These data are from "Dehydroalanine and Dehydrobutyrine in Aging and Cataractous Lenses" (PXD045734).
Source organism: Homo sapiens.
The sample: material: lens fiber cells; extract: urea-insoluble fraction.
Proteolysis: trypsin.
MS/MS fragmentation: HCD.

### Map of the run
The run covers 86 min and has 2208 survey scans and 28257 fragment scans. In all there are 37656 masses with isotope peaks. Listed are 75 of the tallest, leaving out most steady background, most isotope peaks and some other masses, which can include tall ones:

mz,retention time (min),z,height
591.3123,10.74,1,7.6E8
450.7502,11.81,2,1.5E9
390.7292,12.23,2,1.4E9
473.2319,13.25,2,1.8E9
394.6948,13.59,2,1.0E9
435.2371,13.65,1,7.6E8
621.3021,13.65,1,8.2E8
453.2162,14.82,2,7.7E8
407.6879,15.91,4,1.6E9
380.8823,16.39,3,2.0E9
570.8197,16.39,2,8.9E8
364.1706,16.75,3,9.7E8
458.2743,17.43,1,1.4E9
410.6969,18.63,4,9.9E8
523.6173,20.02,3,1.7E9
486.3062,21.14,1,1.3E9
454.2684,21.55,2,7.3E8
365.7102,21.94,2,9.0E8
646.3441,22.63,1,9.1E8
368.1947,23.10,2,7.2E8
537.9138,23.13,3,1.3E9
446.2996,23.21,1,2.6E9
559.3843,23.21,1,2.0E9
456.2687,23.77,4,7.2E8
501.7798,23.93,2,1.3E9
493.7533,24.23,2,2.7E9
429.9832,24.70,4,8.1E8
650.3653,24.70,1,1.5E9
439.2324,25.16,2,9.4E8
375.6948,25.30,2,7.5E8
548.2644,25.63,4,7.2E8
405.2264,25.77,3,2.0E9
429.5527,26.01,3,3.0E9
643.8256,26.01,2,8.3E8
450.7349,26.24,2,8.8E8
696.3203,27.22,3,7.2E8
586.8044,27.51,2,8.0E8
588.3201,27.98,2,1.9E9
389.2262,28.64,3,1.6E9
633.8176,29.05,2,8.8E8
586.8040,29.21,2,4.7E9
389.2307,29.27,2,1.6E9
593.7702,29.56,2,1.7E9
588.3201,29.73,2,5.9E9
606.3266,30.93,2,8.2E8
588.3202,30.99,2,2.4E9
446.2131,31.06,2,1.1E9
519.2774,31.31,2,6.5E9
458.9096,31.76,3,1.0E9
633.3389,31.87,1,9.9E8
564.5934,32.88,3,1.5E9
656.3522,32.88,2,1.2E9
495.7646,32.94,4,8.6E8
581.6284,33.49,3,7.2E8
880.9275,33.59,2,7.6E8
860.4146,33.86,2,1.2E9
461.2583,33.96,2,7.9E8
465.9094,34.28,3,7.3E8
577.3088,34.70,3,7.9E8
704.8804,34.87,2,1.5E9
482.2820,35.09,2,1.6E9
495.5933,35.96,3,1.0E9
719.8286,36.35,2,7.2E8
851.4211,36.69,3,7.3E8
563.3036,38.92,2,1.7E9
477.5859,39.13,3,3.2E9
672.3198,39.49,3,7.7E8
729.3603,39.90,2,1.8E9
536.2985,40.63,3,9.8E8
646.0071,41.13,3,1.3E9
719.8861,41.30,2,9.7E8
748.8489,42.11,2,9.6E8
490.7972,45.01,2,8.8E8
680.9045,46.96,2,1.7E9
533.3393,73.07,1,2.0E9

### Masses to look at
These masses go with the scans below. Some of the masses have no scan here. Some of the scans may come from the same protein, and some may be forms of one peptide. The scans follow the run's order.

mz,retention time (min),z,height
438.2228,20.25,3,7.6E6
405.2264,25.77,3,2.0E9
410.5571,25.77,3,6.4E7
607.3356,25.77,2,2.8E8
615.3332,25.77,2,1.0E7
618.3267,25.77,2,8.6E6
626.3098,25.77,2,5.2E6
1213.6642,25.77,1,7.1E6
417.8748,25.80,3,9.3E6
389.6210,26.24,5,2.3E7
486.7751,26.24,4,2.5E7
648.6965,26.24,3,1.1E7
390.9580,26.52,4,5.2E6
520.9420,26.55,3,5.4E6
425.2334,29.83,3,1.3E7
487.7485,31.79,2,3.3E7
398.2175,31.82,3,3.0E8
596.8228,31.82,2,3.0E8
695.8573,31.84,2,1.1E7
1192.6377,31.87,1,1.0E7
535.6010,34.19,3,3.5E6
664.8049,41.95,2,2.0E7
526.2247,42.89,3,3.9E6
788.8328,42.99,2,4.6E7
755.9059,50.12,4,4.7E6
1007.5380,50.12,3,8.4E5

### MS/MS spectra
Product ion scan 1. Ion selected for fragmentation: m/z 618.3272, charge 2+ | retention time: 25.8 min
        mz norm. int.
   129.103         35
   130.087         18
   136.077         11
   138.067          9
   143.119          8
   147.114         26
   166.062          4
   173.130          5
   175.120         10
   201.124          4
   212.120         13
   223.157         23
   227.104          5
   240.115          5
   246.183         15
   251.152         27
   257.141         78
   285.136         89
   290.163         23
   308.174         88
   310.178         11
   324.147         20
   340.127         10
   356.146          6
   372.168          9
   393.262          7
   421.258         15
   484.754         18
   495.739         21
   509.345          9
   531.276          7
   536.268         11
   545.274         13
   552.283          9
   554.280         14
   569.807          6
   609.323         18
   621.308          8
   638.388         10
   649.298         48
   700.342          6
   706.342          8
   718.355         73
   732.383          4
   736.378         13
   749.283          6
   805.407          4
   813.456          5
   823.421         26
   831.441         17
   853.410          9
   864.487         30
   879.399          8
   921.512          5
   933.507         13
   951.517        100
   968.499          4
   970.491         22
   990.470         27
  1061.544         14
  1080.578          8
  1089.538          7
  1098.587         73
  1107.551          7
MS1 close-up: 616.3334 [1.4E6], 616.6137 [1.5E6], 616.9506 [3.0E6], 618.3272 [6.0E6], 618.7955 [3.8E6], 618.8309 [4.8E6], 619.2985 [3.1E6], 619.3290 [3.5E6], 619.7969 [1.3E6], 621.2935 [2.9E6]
Top hit: HFSPEELKVK plus a sodium ion in place of a proton (+21.982 Da), site not determined (90%)
Protein: Alpha-crystallin B chain (CRYAB, P02511)
Peak labels: y1-H2O 129.103, y1-NH3 130.087, y1 147.114, internal PE 227.104, y2 246.183, a2 257.141, b2 285.136, b3 372.168, b8(2+) 495.739, b9-H2O(2+) 536.268, b9(2+) 545.274, prec-H2O(2+) 609.323, y5 638.388, b6 749.283, y7 864.487, y8-H2O 933.507, y8 951.517, b8 990.470, a9 1061.544, y9-H2O 1080.578, b9 1089.538, y9 1098.587

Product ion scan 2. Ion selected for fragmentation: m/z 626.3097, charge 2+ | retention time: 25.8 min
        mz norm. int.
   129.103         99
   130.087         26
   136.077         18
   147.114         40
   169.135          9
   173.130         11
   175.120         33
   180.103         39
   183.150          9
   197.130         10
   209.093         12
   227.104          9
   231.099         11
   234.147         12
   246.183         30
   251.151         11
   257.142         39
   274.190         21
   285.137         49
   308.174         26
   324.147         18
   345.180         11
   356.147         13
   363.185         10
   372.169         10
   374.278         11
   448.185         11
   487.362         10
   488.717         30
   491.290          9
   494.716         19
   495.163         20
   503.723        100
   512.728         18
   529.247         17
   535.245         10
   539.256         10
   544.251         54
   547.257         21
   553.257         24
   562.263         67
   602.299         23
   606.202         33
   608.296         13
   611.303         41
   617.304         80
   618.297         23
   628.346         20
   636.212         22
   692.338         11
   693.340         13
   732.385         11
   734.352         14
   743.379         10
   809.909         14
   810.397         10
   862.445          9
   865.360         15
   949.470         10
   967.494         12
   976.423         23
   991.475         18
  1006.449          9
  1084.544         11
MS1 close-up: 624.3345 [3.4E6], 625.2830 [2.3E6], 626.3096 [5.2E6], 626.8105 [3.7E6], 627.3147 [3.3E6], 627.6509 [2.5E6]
Relative to scan 1, the neutral mass is about 15.97 Da heavier. Shared peaks include scan 1's b2, b3, y1 and y2. Shifted by that mass, divided by the ion's charge: that scan's b8(2+) to 503.723, b9(2+) to 553.257.
Top hit: HFSPEELKVK and a calcium ion in place of two protons (+37.947 Da), position not fixed by the fragments (90%)
Protein: Alpha-crystallin B chain (CRYAB, P02511)
Peak labels: y1-H2O 129.103, y1-NH3 130.087, y1 147.114, y2 246.183, a2 257.142, b2 285.137, b3 372.169, y3 374.278, y4 487.362, b8-H2O(2+) 494.716, b8(2+) 503.723, b9-H2O(2+) 544.251, b9(2+) 553.257, prec-H2O(2+) 617.304, b5 636.212, y7-H2O 862.445, y8-H2O 949.470

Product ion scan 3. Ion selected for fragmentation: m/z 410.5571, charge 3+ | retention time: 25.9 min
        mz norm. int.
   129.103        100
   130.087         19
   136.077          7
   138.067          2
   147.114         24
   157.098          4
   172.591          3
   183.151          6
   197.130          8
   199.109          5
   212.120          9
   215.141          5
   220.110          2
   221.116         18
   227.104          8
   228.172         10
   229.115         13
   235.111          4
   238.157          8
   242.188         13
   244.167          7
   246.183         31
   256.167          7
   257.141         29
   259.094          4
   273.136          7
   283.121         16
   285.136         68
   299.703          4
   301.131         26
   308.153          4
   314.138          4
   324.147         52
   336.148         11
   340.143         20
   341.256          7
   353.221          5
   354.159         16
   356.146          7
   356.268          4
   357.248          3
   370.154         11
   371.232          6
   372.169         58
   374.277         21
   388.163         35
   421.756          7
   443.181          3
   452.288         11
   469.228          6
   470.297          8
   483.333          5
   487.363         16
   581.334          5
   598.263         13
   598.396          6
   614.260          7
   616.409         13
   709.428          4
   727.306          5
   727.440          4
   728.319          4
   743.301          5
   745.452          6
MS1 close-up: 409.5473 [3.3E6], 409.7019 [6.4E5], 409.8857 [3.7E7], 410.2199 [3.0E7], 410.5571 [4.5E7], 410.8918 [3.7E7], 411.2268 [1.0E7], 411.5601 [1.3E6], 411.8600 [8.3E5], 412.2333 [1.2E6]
Against scan 1, this peptide measures about 5.99 Da lighter. Shared peaks include that scan's y1 and y2. Shifted by that mass: scan 1's b6 to 743.301.
Top hit: H[Oxidation]FSPEELKVK (60%); or HFSP[Oxidation]EELKVK (10%)
Protein: Alpha-crystallin B chain (CRYAB, P02511), if the peptide is right
Peak labels (best match): y1-H2O 129.103, y1-NH3 130.087, y1 147.114, y2-H2O 228.172, y2 246.183, a2 273.136, b2-H2O 283.121, y5-H2O(2+) 299.703, b2 301.131, internal SPE 314.138, internal LKV 341.256, internal ELK-H2O 353.221, internal PEE 356.146, y3-H2O 356.268, y3-NH3 357.248, b3-H2O 370.154, internal ELK 371.232, y3 374.277, b3 388.163, y7(2+) 421.756, internal SPEE 443.181, internal ELKV 470.297, y4 487.363, y5-H2O 598.396, b5 614.260, y5 616.409, y6-H2O 727.440, b6 743.301, y6 745.452

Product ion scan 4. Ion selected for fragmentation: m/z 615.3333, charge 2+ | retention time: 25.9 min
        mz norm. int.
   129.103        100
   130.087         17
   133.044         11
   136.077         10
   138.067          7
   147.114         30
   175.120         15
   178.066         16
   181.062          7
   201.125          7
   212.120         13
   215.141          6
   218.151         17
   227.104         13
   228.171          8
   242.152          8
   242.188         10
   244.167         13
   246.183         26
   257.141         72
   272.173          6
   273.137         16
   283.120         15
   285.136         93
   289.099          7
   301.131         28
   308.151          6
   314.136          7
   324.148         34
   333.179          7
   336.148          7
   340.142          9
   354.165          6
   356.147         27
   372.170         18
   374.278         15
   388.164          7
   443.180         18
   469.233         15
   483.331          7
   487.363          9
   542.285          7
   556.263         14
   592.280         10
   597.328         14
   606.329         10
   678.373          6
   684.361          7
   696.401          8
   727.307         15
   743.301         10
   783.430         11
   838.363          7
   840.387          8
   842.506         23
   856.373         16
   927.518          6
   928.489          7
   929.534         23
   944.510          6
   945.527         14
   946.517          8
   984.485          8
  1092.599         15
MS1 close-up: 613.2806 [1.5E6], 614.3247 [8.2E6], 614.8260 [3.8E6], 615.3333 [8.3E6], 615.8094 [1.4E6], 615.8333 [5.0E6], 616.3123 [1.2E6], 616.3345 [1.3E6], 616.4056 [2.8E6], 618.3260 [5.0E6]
Against scan 1, the neutral mass is about 5.99 Da lighter. Shared peaks include scan 1's b2, b3, y1 and y2. Moved by the same mass, divided by the ion's charge: scan 1's b6 to 743.301, b8 to 984.485, b9(2+) to 542.285, y8 to 945.527, y9 to 1092.599.
Top hit: HFSP[Oxidation]EELKVK (50%)
Protein: Alpha-crystallin B chain (CRYAB, P02511), if the peptide is right
Peak labels: y1-H2O 129.103, y1-NH3 130.087, y1 147.114, y2-H2O 228.171, y2 246.183, a2 257.141, b2 285.136, b3 372.170, y3 374.278, y4 487.363, b9(2+) 542.285, prec-H2O(2+) 606.329, b6 743.301, y8-H2O 927.518, y8 945.527, b8 984.485, y9 1092.599

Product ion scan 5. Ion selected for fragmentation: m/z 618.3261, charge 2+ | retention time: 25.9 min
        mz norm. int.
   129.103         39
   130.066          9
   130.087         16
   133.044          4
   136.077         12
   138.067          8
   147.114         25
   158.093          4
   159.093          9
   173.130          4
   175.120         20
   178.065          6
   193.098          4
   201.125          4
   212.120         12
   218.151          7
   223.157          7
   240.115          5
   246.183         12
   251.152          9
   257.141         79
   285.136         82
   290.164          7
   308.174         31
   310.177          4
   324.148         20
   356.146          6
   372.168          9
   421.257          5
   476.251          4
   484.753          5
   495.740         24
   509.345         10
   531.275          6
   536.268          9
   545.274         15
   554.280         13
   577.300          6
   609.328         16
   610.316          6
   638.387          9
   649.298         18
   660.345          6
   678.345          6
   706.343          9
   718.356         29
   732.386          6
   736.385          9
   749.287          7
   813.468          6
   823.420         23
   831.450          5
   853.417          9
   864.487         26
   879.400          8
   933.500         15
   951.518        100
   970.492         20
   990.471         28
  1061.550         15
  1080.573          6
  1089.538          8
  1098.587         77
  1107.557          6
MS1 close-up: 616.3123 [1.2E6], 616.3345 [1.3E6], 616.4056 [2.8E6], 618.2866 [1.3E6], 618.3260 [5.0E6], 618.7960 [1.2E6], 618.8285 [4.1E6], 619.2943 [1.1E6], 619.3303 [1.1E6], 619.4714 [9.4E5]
The same precursor as scan 1 and at about the same time. Recurring here: that scan's b9, b9(2+), y1, y2, y5, y7, y8 and y9.
Top hit: HFSPEELKVK and a sodium ion in place of a proton (+21.982 Da), position not fixed by the fragments (90%)
Protein: Alpha-crystallin B chain (CRYAB, P02511)
Peak labels: y1-H2O 129.103, y1-NH3 130.087, y1 147.114, y2 246.183, a2 257.141, b2 285.136, b3 372.168, b8(2+) 495.740, b9-H2O(2+) 536.268, b9(2+) 545.274, y5 638.387, b6 749.287, y7 864.487, y8-H2O 933.500, y8 951.518, b8 990.471, a9 1061.550, y9-H2O 1080.573, b9 1089.538, y9 1098.587

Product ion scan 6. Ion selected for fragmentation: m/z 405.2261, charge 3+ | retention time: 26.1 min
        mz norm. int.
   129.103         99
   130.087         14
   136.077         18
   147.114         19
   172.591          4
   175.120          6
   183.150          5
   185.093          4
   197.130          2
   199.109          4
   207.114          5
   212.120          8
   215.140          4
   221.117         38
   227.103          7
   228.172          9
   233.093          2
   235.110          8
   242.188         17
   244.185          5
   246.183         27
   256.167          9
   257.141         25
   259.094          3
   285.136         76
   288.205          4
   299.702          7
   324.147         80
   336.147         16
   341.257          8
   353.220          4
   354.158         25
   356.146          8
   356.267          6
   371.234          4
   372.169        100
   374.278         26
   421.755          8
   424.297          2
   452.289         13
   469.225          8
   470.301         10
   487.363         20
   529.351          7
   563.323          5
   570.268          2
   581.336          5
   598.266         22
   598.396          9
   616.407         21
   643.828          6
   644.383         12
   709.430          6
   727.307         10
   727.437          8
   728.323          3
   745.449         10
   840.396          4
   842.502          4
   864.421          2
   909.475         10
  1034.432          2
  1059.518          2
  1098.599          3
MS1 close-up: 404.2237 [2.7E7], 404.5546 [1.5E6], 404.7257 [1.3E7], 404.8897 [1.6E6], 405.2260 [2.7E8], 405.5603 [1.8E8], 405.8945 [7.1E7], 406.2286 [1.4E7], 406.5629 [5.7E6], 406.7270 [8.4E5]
Compared with scan 5, the neutral mass is about 21.98 Da lighter. Shared peaks include that scan's b2, b3, y1 and y2. Moved by the same mass: scan 5's b6 to 727.307, y5 to 616.407, y7 to 842.502.
Top hit: HFSPEELKVK (99%)
Protein: Alpha-crystallin B chain (CRYAB, P02511)
Peak labels: y1-H2O 129.103, y1-NH3 130.087, y1 147.114, internal SP 185.093, internal PE-CO 199.109, internal FS-CO 207.114, internal PE 227.103, y2-H2O 228.172, internal FS 235.110, internal LK 242.188, y4(2+) 244.185, y2 246.183, a2 257.141, internal EE 259.094, b2 285.136, y5-H2O(2+) 299.702, internal LKV 341.257, internal ELK-H2O 353.220, b3-H2O 354.158, internal PEE 356.146, y3-H2O 356.267, internal ELK 371.234, b3 372.169, y3 374.278, y7(2+) 421.755, b4 469.225, internal ELKV 470.301, y4 487.363, a5 570.268, b5 598.266, y5-H2O 598.396, y5 616.407, b6 727.307, y6-H2O 727.437, y6 745.449, b7 840.396, y7 842.502

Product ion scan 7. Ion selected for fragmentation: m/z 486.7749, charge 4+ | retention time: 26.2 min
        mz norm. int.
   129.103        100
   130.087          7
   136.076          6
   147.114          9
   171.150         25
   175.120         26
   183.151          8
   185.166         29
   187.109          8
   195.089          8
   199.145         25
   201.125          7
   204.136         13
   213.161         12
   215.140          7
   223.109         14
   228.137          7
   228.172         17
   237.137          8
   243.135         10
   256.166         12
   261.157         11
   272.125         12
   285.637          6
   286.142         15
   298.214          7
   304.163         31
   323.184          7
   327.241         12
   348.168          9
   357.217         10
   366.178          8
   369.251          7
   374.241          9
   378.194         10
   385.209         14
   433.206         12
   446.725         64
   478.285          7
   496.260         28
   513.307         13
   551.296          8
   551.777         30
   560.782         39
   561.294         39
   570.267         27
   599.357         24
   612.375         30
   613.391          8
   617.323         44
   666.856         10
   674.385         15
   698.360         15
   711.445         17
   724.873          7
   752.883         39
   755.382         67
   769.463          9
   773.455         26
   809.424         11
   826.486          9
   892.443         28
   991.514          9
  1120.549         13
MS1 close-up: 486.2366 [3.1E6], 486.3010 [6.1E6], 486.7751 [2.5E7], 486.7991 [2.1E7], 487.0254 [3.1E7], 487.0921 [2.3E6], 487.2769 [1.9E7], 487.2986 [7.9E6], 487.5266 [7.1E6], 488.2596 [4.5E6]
Top hit: VKVLGDVIEVHGKHEER (99%)
Protein: Alpha-crystallin B chain (CRYAB, P02511)
Peak labels: y1 175.120, internal VL-CO 185.166, internal HG 195.089, internal VL 213.161, internal IE-CO 215.140, b2 228.172, internal VH 237.137, internal IE 243.135, internal GDV 272.125, y4(2+) 285.637, internal LGD 286.142, y2 304.163, internal HGK 323.184, b3 327.241, internal EVH-H2O 348.168, internal EVH 366.178, y6(2+) 378.194, internal VLGD 385.209, y3 433.206, y7(2+) 446.725, y8(2+) 496.260, y9-H2O(2+) 551.777, y9(2+) 560.782, y4 570.267, b6 612.375, y10(2+) 617.323, y11(2+) 666.856, y5 698.360, b7 711.445, y13(2+) 752.883, y6 755.382, y14(2+) 809.424, y7 892.443, y8 991.514, y9 1120.549

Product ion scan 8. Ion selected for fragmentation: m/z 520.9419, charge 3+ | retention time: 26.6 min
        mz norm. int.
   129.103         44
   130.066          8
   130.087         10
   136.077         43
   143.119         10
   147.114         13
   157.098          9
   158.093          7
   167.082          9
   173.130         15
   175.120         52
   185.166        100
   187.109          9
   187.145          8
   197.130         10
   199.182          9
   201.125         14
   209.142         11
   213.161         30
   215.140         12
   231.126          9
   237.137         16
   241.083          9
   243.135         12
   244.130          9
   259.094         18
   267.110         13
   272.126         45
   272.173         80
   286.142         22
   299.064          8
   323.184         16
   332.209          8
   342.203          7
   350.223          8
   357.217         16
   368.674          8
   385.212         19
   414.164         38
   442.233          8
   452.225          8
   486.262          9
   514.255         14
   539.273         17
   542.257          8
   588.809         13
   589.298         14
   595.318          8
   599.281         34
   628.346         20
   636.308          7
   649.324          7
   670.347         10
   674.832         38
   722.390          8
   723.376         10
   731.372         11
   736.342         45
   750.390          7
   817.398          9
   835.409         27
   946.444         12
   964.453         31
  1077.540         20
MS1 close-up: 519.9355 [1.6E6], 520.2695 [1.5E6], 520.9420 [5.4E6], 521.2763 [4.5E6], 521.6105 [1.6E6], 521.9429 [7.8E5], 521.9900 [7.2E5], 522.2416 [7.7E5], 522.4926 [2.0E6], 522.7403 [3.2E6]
Top hit: VLGDVIEVHGKHEE (99%)
Protein: Alpha-crystallin B chain (CRYAB, P02511)
Peak labels: a2 185.166, internal VH-CO 209.142, b2 213.161, internal IE-CO 215.140, internal VH 237.137, internal IE 243.135, y2-H2O 259.094, internal HE 267.110, internal GDV 272.126, internal LGD 286.142, internal HGK 323.184, internal VIE 342.203, a4 357.217, y6(2+) 368.674, b4 385.212, y3 414.164, internal GKHE 452.225, y9(2+) 539.273, y4 542.257, y10(2+) 588.809, y5 599.281, y12(2+) 674.832, y13(2+) 731.372, y6 736.342, y7-H2O 817.398, y7 835.409, y8-H2O 946.444, y8 964.453, y9 1077.540

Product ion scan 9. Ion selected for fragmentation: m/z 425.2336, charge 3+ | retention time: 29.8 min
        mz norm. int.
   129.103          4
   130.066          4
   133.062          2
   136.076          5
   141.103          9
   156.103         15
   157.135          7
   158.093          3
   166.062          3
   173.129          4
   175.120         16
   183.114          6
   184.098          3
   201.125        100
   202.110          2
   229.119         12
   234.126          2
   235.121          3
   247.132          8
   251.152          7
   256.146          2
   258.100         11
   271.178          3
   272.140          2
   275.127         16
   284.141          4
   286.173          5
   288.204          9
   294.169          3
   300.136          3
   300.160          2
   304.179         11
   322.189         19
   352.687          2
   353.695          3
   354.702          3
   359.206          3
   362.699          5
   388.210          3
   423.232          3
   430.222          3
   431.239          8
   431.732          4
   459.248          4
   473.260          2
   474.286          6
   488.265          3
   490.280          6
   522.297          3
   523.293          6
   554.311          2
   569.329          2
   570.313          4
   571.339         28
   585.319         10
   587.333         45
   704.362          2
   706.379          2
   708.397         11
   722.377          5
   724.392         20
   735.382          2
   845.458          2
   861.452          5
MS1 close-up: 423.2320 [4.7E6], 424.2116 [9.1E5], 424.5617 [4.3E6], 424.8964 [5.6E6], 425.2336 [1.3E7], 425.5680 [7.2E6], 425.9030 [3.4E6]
Top hit: DIAIHHPW[Oxidation]IR (35%); or DIAIHHP[Oxidation]WIR (20%); or DIAIHH[Oxidation]PWIR (15%)
Protein: Alpha-crystallin B chain (CRYAB, P02511), if the peptide is right
Peak labels (best match): y1-NH3 158.093, y1 175.120, a2 201.125, b2 229.119, internal HP 235.121, internal HH-CO 247.132, internal IH 251.152, y2-NH3 271.178, internal PW[Oxidation]-CO 272.140, internal HH 275.127, y2 288.204, y4(2+) 294.169, internal PW[Oxidation] 300.136, b3 300.160, internal AIH 322.189, y5(2+) 362.699, internal IHH 388.210, internal AIHH 459.248, y3 490.280, y8(2+) 523.293, y4 587.333, y5 724.392, y6 861.452

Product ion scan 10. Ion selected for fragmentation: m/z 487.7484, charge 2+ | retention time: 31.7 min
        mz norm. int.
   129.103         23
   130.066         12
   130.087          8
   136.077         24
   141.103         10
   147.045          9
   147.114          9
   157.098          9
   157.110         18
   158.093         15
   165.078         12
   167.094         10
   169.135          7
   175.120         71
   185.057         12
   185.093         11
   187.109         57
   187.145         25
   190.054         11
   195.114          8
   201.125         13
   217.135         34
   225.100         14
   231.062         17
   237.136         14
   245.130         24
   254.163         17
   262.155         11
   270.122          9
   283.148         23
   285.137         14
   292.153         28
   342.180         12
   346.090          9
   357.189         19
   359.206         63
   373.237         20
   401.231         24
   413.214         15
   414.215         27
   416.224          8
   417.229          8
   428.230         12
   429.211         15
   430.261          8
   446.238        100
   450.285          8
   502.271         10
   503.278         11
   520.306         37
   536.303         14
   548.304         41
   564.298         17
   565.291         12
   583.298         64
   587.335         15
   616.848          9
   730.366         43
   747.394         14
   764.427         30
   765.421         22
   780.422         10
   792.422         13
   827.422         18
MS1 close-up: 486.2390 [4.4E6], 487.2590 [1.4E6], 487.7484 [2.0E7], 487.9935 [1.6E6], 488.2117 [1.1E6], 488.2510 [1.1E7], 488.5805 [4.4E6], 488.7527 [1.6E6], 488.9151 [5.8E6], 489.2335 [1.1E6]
Top hit: FPFHSPSR (99%)
Protein: Alpha-crystallin B chain (CRYAB, P02511)
Peak labels: internal SP-CO 157.098, y1-H2O 157.110, y1-NH3 158.093, y1 175.120, internal SP 185.093, a2 217.135, internal HS 225.100, b2 245.130, y2 262.155, y5-H2O(2+) 283.148, internal FH 285.137, y5(2+) 292.153, y3-NH3 342.180, y3 359.206, y7(2+) 414.215, y4-H2O 428.230, y4-NH3 429.211, y4 446.238, y5-H2O 565.291, y5 583.298, y6 730.366, y7 827.422

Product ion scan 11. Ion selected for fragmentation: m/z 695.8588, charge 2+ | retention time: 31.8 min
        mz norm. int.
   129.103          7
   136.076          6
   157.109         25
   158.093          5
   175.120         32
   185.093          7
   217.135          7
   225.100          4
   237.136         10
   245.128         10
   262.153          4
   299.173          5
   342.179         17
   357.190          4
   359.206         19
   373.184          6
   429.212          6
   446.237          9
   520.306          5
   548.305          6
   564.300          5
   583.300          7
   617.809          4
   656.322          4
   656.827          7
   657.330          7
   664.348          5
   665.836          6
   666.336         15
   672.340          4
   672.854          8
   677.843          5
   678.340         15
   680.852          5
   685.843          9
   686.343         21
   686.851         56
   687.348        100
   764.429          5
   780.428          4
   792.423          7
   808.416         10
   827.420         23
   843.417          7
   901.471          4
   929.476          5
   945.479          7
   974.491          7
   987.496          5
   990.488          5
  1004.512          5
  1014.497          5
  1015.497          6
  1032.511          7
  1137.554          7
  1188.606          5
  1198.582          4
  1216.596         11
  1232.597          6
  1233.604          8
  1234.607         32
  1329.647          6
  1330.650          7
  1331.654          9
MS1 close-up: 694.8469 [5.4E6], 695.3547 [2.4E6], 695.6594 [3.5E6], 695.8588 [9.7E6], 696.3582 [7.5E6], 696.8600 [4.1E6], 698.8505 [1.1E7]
Relative to scan 10, the neutral mass is about 416.22 Da heavier. Recurring here: scan 10's y1, y2, y3, y4 and y5.
Top hit: RPFFP[Oxidation]FHSPSR (50%); or RP[Oxidation]FFPFHSPSR (5%); or RPFFPFH[Oxidation]SPSR (5%)
Protein: Alpha-crystallin B chain (CRYAB, P02511), if the peptide is right
Peak labels (best match): y1-H2O 157.109, y1-NH3 158.093, y1 175.120, internal SP 185.093, internal HS 225.100, b2-NH3 237.136, y2-NH3 245.128, y2 262.153, y3-NH3 342.179, y3 359.206, y4-NH3 429.212, y4 446.237, a4 520.306, b4 548.305, y5 583.300, y10(2+) 617.809, prec-H2O(2+) 686.851, prec-NH3(2+) 687.348, a6 780.428, b6 808.416, y7 843.417, b7 945.479, y8 990.488, a8 1004.512, b8-H2O 1014.497, b8-H2O isotope 1015.497, b8 1032.511, y9 1137.554, a10 1188.606, b10-H2O 1198.582, b10 1216.596, y10 1234.607

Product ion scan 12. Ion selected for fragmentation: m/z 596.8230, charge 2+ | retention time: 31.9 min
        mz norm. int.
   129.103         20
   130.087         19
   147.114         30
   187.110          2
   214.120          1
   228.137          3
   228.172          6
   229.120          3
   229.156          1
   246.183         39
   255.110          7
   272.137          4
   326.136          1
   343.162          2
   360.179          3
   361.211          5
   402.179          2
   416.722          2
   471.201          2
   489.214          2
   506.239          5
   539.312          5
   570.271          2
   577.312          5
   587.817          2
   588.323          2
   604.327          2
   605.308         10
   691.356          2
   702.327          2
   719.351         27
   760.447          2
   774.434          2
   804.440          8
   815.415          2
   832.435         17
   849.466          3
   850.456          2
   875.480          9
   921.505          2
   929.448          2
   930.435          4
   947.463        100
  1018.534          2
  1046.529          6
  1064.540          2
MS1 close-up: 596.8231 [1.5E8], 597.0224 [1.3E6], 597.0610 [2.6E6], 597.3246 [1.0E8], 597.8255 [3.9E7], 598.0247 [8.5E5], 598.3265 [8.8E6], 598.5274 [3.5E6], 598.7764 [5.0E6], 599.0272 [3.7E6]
Top hit: DRFSVNLDVK (99%)
Protein: Alpha-crystallin B chain (CRYAB, P02511)
Peak labels: y1-H2O 129.103, y1-NH3 130.087, y1 147.114, internal SV 187.110, internal VN 214.120, internal NL 228.137, y2-H2O 228.172, internal LD 229.120, y2-NH3 229.156, y2 246.183, b2-NH3 255.110, b2 272.137, internal NLD 343.162, b6(2+) 360.179, y3 361.211, b3-NH3 402.179, b7(2+) 416.722, b4-NH3 489.214, b4 506.239, y9(2+) 539.312, a5 577.312, prec-H2O(2+) 587.817, prec-H2O(2+) isotope 588.323, b5 605.308, a6 691.356, b6-NH3 702.327, b6 719.351, y7 774.434, a7 804.440, b7-NH3 815.415, b7 832.435, y8 921.505, b8-H2O 929.448, b8-NH3 930.435, b8 947.463, a9 1018.534, b9 1046.529

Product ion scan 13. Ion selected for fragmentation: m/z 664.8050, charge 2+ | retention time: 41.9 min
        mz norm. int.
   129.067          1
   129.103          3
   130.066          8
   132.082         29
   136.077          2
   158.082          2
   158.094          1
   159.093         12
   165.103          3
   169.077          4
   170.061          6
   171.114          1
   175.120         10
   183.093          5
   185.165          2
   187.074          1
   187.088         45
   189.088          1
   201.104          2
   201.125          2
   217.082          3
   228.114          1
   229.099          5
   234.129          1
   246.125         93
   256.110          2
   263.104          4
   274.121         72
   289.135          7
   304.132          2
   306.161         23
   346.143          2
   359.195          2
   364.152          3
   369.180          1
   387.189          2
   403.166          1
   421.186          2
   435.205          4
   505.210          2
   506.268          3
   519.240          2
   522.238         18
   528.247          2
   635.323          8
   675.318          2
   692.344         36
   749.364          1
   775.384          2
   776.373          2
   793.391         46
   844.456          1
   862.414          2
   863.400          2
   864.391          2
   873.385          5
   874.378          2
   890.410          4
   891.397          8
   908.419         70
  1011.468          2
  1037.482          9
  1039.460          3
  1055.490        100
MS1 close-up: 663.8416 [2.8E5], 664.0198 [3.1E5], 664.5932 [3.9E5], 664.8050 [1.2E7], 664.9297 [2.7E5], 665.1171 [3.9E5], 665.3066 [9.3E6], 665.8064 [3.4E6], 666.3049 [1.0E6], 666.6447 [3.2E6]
Top hit: SWFDTGLSEMR (99%)
Protein: Alpha-crystallin B chain (CRYAB, P02511)
Peak labels: y1-NH3 158.094, W immonium 159.093, internal GL 171.114, y1 175.120, internal DT-CO 189.088, internal LS 201.125, internal DT 217.082, a2 246.125, b2-H2O 256.110, internal FD 263.104, b2 274.121, y2-NH3 289.135, y2 306.161, internal FDT-H2O 346.143, internal TGLS 359.195, internal FDT 364.152, internal DTGL 387.189, b3 421.186, y3 435.205, y4-NH3 505.210, y9-H2O(2+) 519.240, y4 522.238, y9(2+) 528.247, y5 635.323, y6-NH3 675.318, y6 692.344, y7-H2O 775.384, y7-NH3 776.373, y7 793.391, y8-H2O 890.410, y8-NH3 891.397, y8 908.419, y9-H2O 1037.482, y9 1055.490

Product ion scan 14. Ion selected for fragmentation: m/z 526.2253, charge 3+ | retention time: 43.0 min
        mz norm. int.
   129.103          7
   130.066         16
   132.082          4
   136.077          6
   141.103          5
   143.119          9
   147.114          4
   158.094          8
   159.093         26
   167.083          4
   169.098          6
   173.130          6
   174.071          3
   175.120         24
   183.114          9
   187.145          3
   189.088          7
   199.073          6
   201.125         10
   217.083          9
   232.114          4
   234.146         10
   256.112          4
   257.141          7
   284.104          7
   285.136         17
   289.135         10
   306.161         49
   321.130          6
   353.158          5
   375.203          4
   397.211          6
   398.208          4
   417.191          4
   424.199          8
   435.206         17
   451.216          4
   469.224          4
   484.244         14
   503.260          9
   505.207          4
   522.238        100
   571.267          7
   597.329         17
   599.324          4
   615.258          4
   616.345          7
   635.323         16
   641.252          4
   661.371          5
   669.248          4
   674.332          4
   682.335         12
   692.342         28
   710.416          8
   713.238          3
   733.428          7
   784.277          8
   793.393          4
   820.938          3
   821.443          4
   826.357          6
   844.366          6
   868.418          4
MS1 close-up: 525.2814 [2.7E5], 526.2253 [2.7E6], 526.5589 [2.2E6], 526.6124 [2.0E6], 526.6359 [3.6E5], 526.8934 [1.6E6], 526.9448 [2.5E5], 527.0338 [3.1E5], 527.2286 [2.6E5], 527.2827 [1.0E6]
Relative to scan 13, the neutral mass is about 248.06 Da heavier. Recurring here: that scan's y1, y2, y3, y4, y5, y6 and y7. Moved by the same mass: that scan's b3 to 669.248 (b5 here).
Top hit: APS[Phospho]WFDTGLSEMR (95%)
Protein: Alpha-crystallin B chain (CRYAB, P02511)
Peak labels: a2 141.103, y1-NH3 158.094, W immonium 159.093, b2 169.098, internal LS-CO 173.130, y1 175.120, internal LS-H2O 183.114, internal DT-CO 189.088, internal DT-H2O 199.073, internal LS 201.125, internal DT 217.083, y2-NH3 289.135, y2 306.161, y3-H2O 417.191, b4-H3PO4 424.199, y3 435.206, y4-NH3 505.207, y4 522.238, b5-H3PO4 571.267, y5 635.323, a5 641.252, b5 669.248, y6-H2O 674.332, y6 692.342, internal PS[Phospho]WFD 713.238, b6 784.277, y7 793.393, b8-H3PO4 844.366

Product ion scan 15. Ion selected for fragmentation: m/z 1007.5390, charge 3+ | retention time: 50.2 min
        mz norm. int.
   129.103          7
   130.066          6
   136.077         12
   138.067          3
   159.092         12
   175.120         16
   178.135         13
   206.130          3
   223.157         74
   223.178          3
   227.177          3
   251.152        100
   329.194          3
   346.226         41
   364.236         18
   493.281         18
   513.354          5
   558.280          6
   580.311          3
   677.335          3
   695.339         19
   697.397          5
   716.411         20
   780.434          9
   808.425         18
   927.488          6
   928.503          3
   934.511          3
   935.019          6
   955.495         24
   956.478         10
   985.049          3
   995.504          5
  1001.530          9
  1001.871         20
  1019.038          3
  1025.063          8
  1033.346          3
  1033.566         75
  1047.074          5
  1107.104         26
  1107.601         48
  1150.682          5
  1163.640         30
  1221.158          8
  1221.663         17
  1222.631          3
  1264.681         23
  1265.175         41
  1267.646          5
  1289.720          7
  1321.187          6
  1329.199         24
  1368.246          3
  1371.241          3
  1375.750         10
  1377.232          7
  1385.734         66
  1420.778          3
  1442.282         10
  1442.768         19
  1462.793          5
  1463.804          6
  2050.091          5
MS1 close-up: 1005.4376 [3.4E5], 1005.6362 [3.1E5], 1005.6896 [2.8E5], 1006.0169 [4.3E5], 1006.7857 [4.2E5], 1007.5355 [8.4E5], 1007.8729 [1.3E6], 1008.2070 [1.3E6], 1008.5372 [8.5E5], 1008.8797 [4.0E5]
Top hit: HLLESDLFPTSTSLSPFYLRPPSFLR (90%)
Protein: Alpha-crystallin B chain (CRYAB, P02511)
Peak labels: Y immonium 136.077, y1 175.120, a2 223.157, internal LL 227.177, b2 251.152, b3-H2O 346.226, b3 364.236, b4 493.281, b5 580.311, b6-H2O 677.335, b6 695.339, y6 716.411, a7 780.434, b7 808.425, y16(2+) 934.511, y16(2+) isotope 935.019, b8 955.495, y17(2+) 985.049, prec-H2O(3+) 1001.530, prec-NH3(3+) 1001.871, y18-NH3(2+) 1025.063, y18(2+) 1033.566, y19(2+) 1107.104, y19(2+) isotope 1107.601, y20(2+) 1163.640, y21(2+) 1221.158, y21(2+) isotope 1221.663, b11-H2O 1222.631, y22(2+) 1264.681, y22(2+) isotope 1265.175, y23(2+) 1329.199, y11-NH3 1375.750, y24-NH3(2+) 1377.232, y24(2+) 1385.734, y25(2+) 1442.282, y12-NH3 1462.793, y12-NH3 isotope 1463.804

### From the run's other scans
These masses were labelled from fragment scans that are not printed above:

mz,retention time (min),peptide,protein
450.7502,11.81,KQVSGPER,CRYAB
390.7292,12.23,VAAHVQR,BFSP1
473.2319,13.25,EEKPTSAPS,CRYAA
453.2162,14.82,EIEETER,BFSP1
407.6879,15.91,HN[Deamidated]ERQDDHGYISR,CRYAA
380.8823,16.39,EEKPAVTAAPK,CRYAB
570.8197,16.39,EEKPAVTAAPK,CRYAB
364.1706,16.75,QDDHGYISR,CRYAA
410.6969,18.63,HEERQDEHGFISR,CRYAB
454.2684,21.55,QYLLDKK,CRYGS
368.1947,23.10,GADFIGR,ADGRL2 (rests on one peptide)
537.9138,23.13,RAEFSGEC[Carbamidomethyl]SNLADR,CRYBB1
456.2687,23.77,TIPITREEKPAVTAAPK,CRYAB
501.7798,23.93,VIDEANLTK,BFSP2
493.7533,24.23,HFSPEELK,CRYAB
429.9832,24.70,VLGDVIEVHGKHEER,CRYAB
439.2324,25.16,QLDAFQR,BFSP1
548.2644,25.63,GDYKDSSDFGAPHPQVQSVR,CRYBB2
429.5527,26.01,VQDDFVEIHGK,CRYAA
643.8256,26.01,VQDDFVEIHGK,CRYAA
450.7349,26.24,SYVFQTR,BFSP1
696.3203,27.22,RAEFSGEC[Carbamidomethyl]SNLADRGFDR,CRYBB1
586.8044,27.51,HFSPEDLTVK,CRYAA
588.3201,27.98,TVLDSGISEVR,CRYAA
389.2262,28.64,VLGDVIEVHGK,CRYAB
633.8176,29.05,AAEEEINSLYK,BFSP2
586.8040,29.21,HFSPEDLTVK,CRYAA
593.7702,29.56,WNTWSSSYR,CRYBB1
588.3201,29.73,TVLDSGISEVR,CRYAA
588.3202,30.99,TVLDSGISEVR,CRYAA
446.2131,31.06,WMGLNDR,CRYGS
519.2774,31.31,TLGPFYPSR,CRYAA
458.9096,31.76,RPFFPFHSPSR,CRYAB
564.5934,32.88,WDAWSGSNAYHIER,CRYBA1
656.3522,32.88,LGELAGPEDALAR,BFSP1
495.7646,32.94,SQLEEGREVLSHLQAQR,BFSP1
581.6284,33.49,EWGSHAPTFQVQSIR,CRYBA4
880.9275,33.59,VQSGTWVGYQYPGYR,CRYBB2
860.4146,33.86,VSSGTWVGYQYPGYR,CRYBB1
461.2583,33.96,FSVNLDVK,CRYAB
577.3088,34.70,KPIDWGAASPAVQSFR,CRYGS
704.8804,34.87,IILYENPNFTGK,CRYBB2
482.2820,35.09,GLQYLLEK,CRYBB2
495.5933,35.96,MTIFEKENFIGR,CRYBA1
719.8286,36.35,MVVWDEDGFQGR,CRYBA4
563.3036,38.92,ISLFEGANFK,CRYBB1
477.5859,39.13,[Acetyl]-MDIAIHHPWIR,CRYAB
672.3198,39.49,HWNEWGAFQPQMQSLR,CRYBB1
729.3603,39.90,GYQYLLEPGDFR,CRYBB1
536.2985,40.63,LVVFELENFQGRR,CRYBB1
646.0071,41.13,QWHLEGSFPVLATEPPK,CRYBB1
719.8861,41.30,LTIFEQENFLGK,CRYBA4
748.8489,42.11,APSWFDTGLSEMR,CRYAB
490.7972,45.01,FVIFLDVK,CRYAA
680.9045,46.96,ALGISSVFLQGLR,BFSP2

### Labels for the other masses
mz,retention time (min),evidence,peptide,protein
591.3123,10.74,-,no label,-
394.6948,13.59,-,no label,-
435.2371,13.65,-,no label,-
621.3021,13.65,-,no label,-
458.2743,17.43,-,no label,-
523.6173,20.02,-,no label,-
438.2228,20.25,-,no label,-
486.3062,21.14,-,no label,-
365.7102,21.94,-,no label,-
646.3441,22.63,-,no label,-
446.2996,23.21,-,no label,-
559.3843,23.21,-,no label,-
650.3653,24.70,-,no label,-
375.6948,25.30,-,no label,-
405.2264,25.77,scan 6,HFSPEELKVK,CRYAB
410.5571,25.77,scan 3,H[Oxidation]FSPEELKVK (uncertain),"CRYAB, if the peptide is right"
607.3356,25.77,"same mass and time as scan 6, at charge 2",HFSPEELKVK,CRYAB
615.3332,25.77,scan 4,HFSP[Oxidation]EELKVK (uncertain),"CRYAB, if the peptide is right"
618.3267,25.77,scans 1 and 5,HFSPEELKVK with a sodium ion in place of a proton (+21.982 Da); the site is not settled,CRYAB
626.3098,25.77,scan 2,"HFSPEELKVK, carrying a calcium ion in place of two protons (+37.947 Da) at an undetermined site",CRYAB
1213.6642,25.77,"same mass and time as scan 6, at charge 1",HFSPEELKVK,CRYAB
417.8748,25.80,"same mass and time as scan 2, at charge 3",HFSPEELKVK + a calcium ion in place of two protons (+37.947 Da) (site open),CRYAB
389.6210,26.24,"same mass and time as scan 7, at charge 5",VKVLGDVIEVHGKHEER,CRYAB
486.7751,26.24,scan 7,VKVLGDVIEVHGKHEER,CRYAB
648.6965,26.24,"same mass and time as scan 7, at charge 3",VKVLGDVIEVHGKHEER,CRYAB
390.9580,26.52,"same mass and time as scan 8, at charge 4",VLGDVIEVHGKHEE,CRYAB
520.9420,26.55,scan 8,VLGDVIEVHGKHEE,CRYAB
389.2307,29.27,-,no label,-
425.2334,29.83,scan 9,DIAIHHPW[Oxidation]IR (only a guess),"CRYAB, if the peptide is right"
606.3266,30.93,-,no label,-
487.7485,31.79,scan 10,FPFHSPSR,CRYAB
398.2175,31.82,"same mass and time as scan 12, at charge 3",DRFSVNLDVK,CRYAB
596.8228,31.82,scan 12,DRFSVNLDVK,CRYAB
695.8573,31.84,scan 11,RPFFP[Oxidation]FHSPSR (uncertain),"CRYAB, if the peptide is right"
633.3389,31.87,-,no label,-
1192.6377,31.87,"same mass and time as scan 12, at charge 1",DRFSVNLDVK,CRYAB
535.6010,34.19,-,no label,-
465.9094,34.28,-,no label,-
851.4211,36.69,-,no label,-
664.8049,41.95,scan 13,SWFDTGLSEMR,CRYAB
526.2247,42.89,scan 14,APS[Phospho]WFDTGLSEMR,CRYAB
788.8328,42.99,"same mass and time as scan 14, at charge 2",APS[Phospho]WFDTGLSEMR,CRYAB
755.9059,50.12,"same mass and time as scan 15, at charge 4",HLLESDLFPTSTSLSPFYLRPPSFLR,CRYAB
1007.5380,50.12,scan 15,HLLESDLFPTSTSLSPFYLRPPSFLR,CRYAB
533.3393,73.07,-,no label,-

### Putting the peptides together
- Scans 1, 2, 5, 6, 7, 8, 10, 12, 13, 14 and 15: 8 peptides of Alpha-crystallin B chain (CRYAB, P02511). These scans cover residues 15-22, 31-69 and 73-107 of its 175 residues. Scans 3, 4, 9 and 11 may belong here too.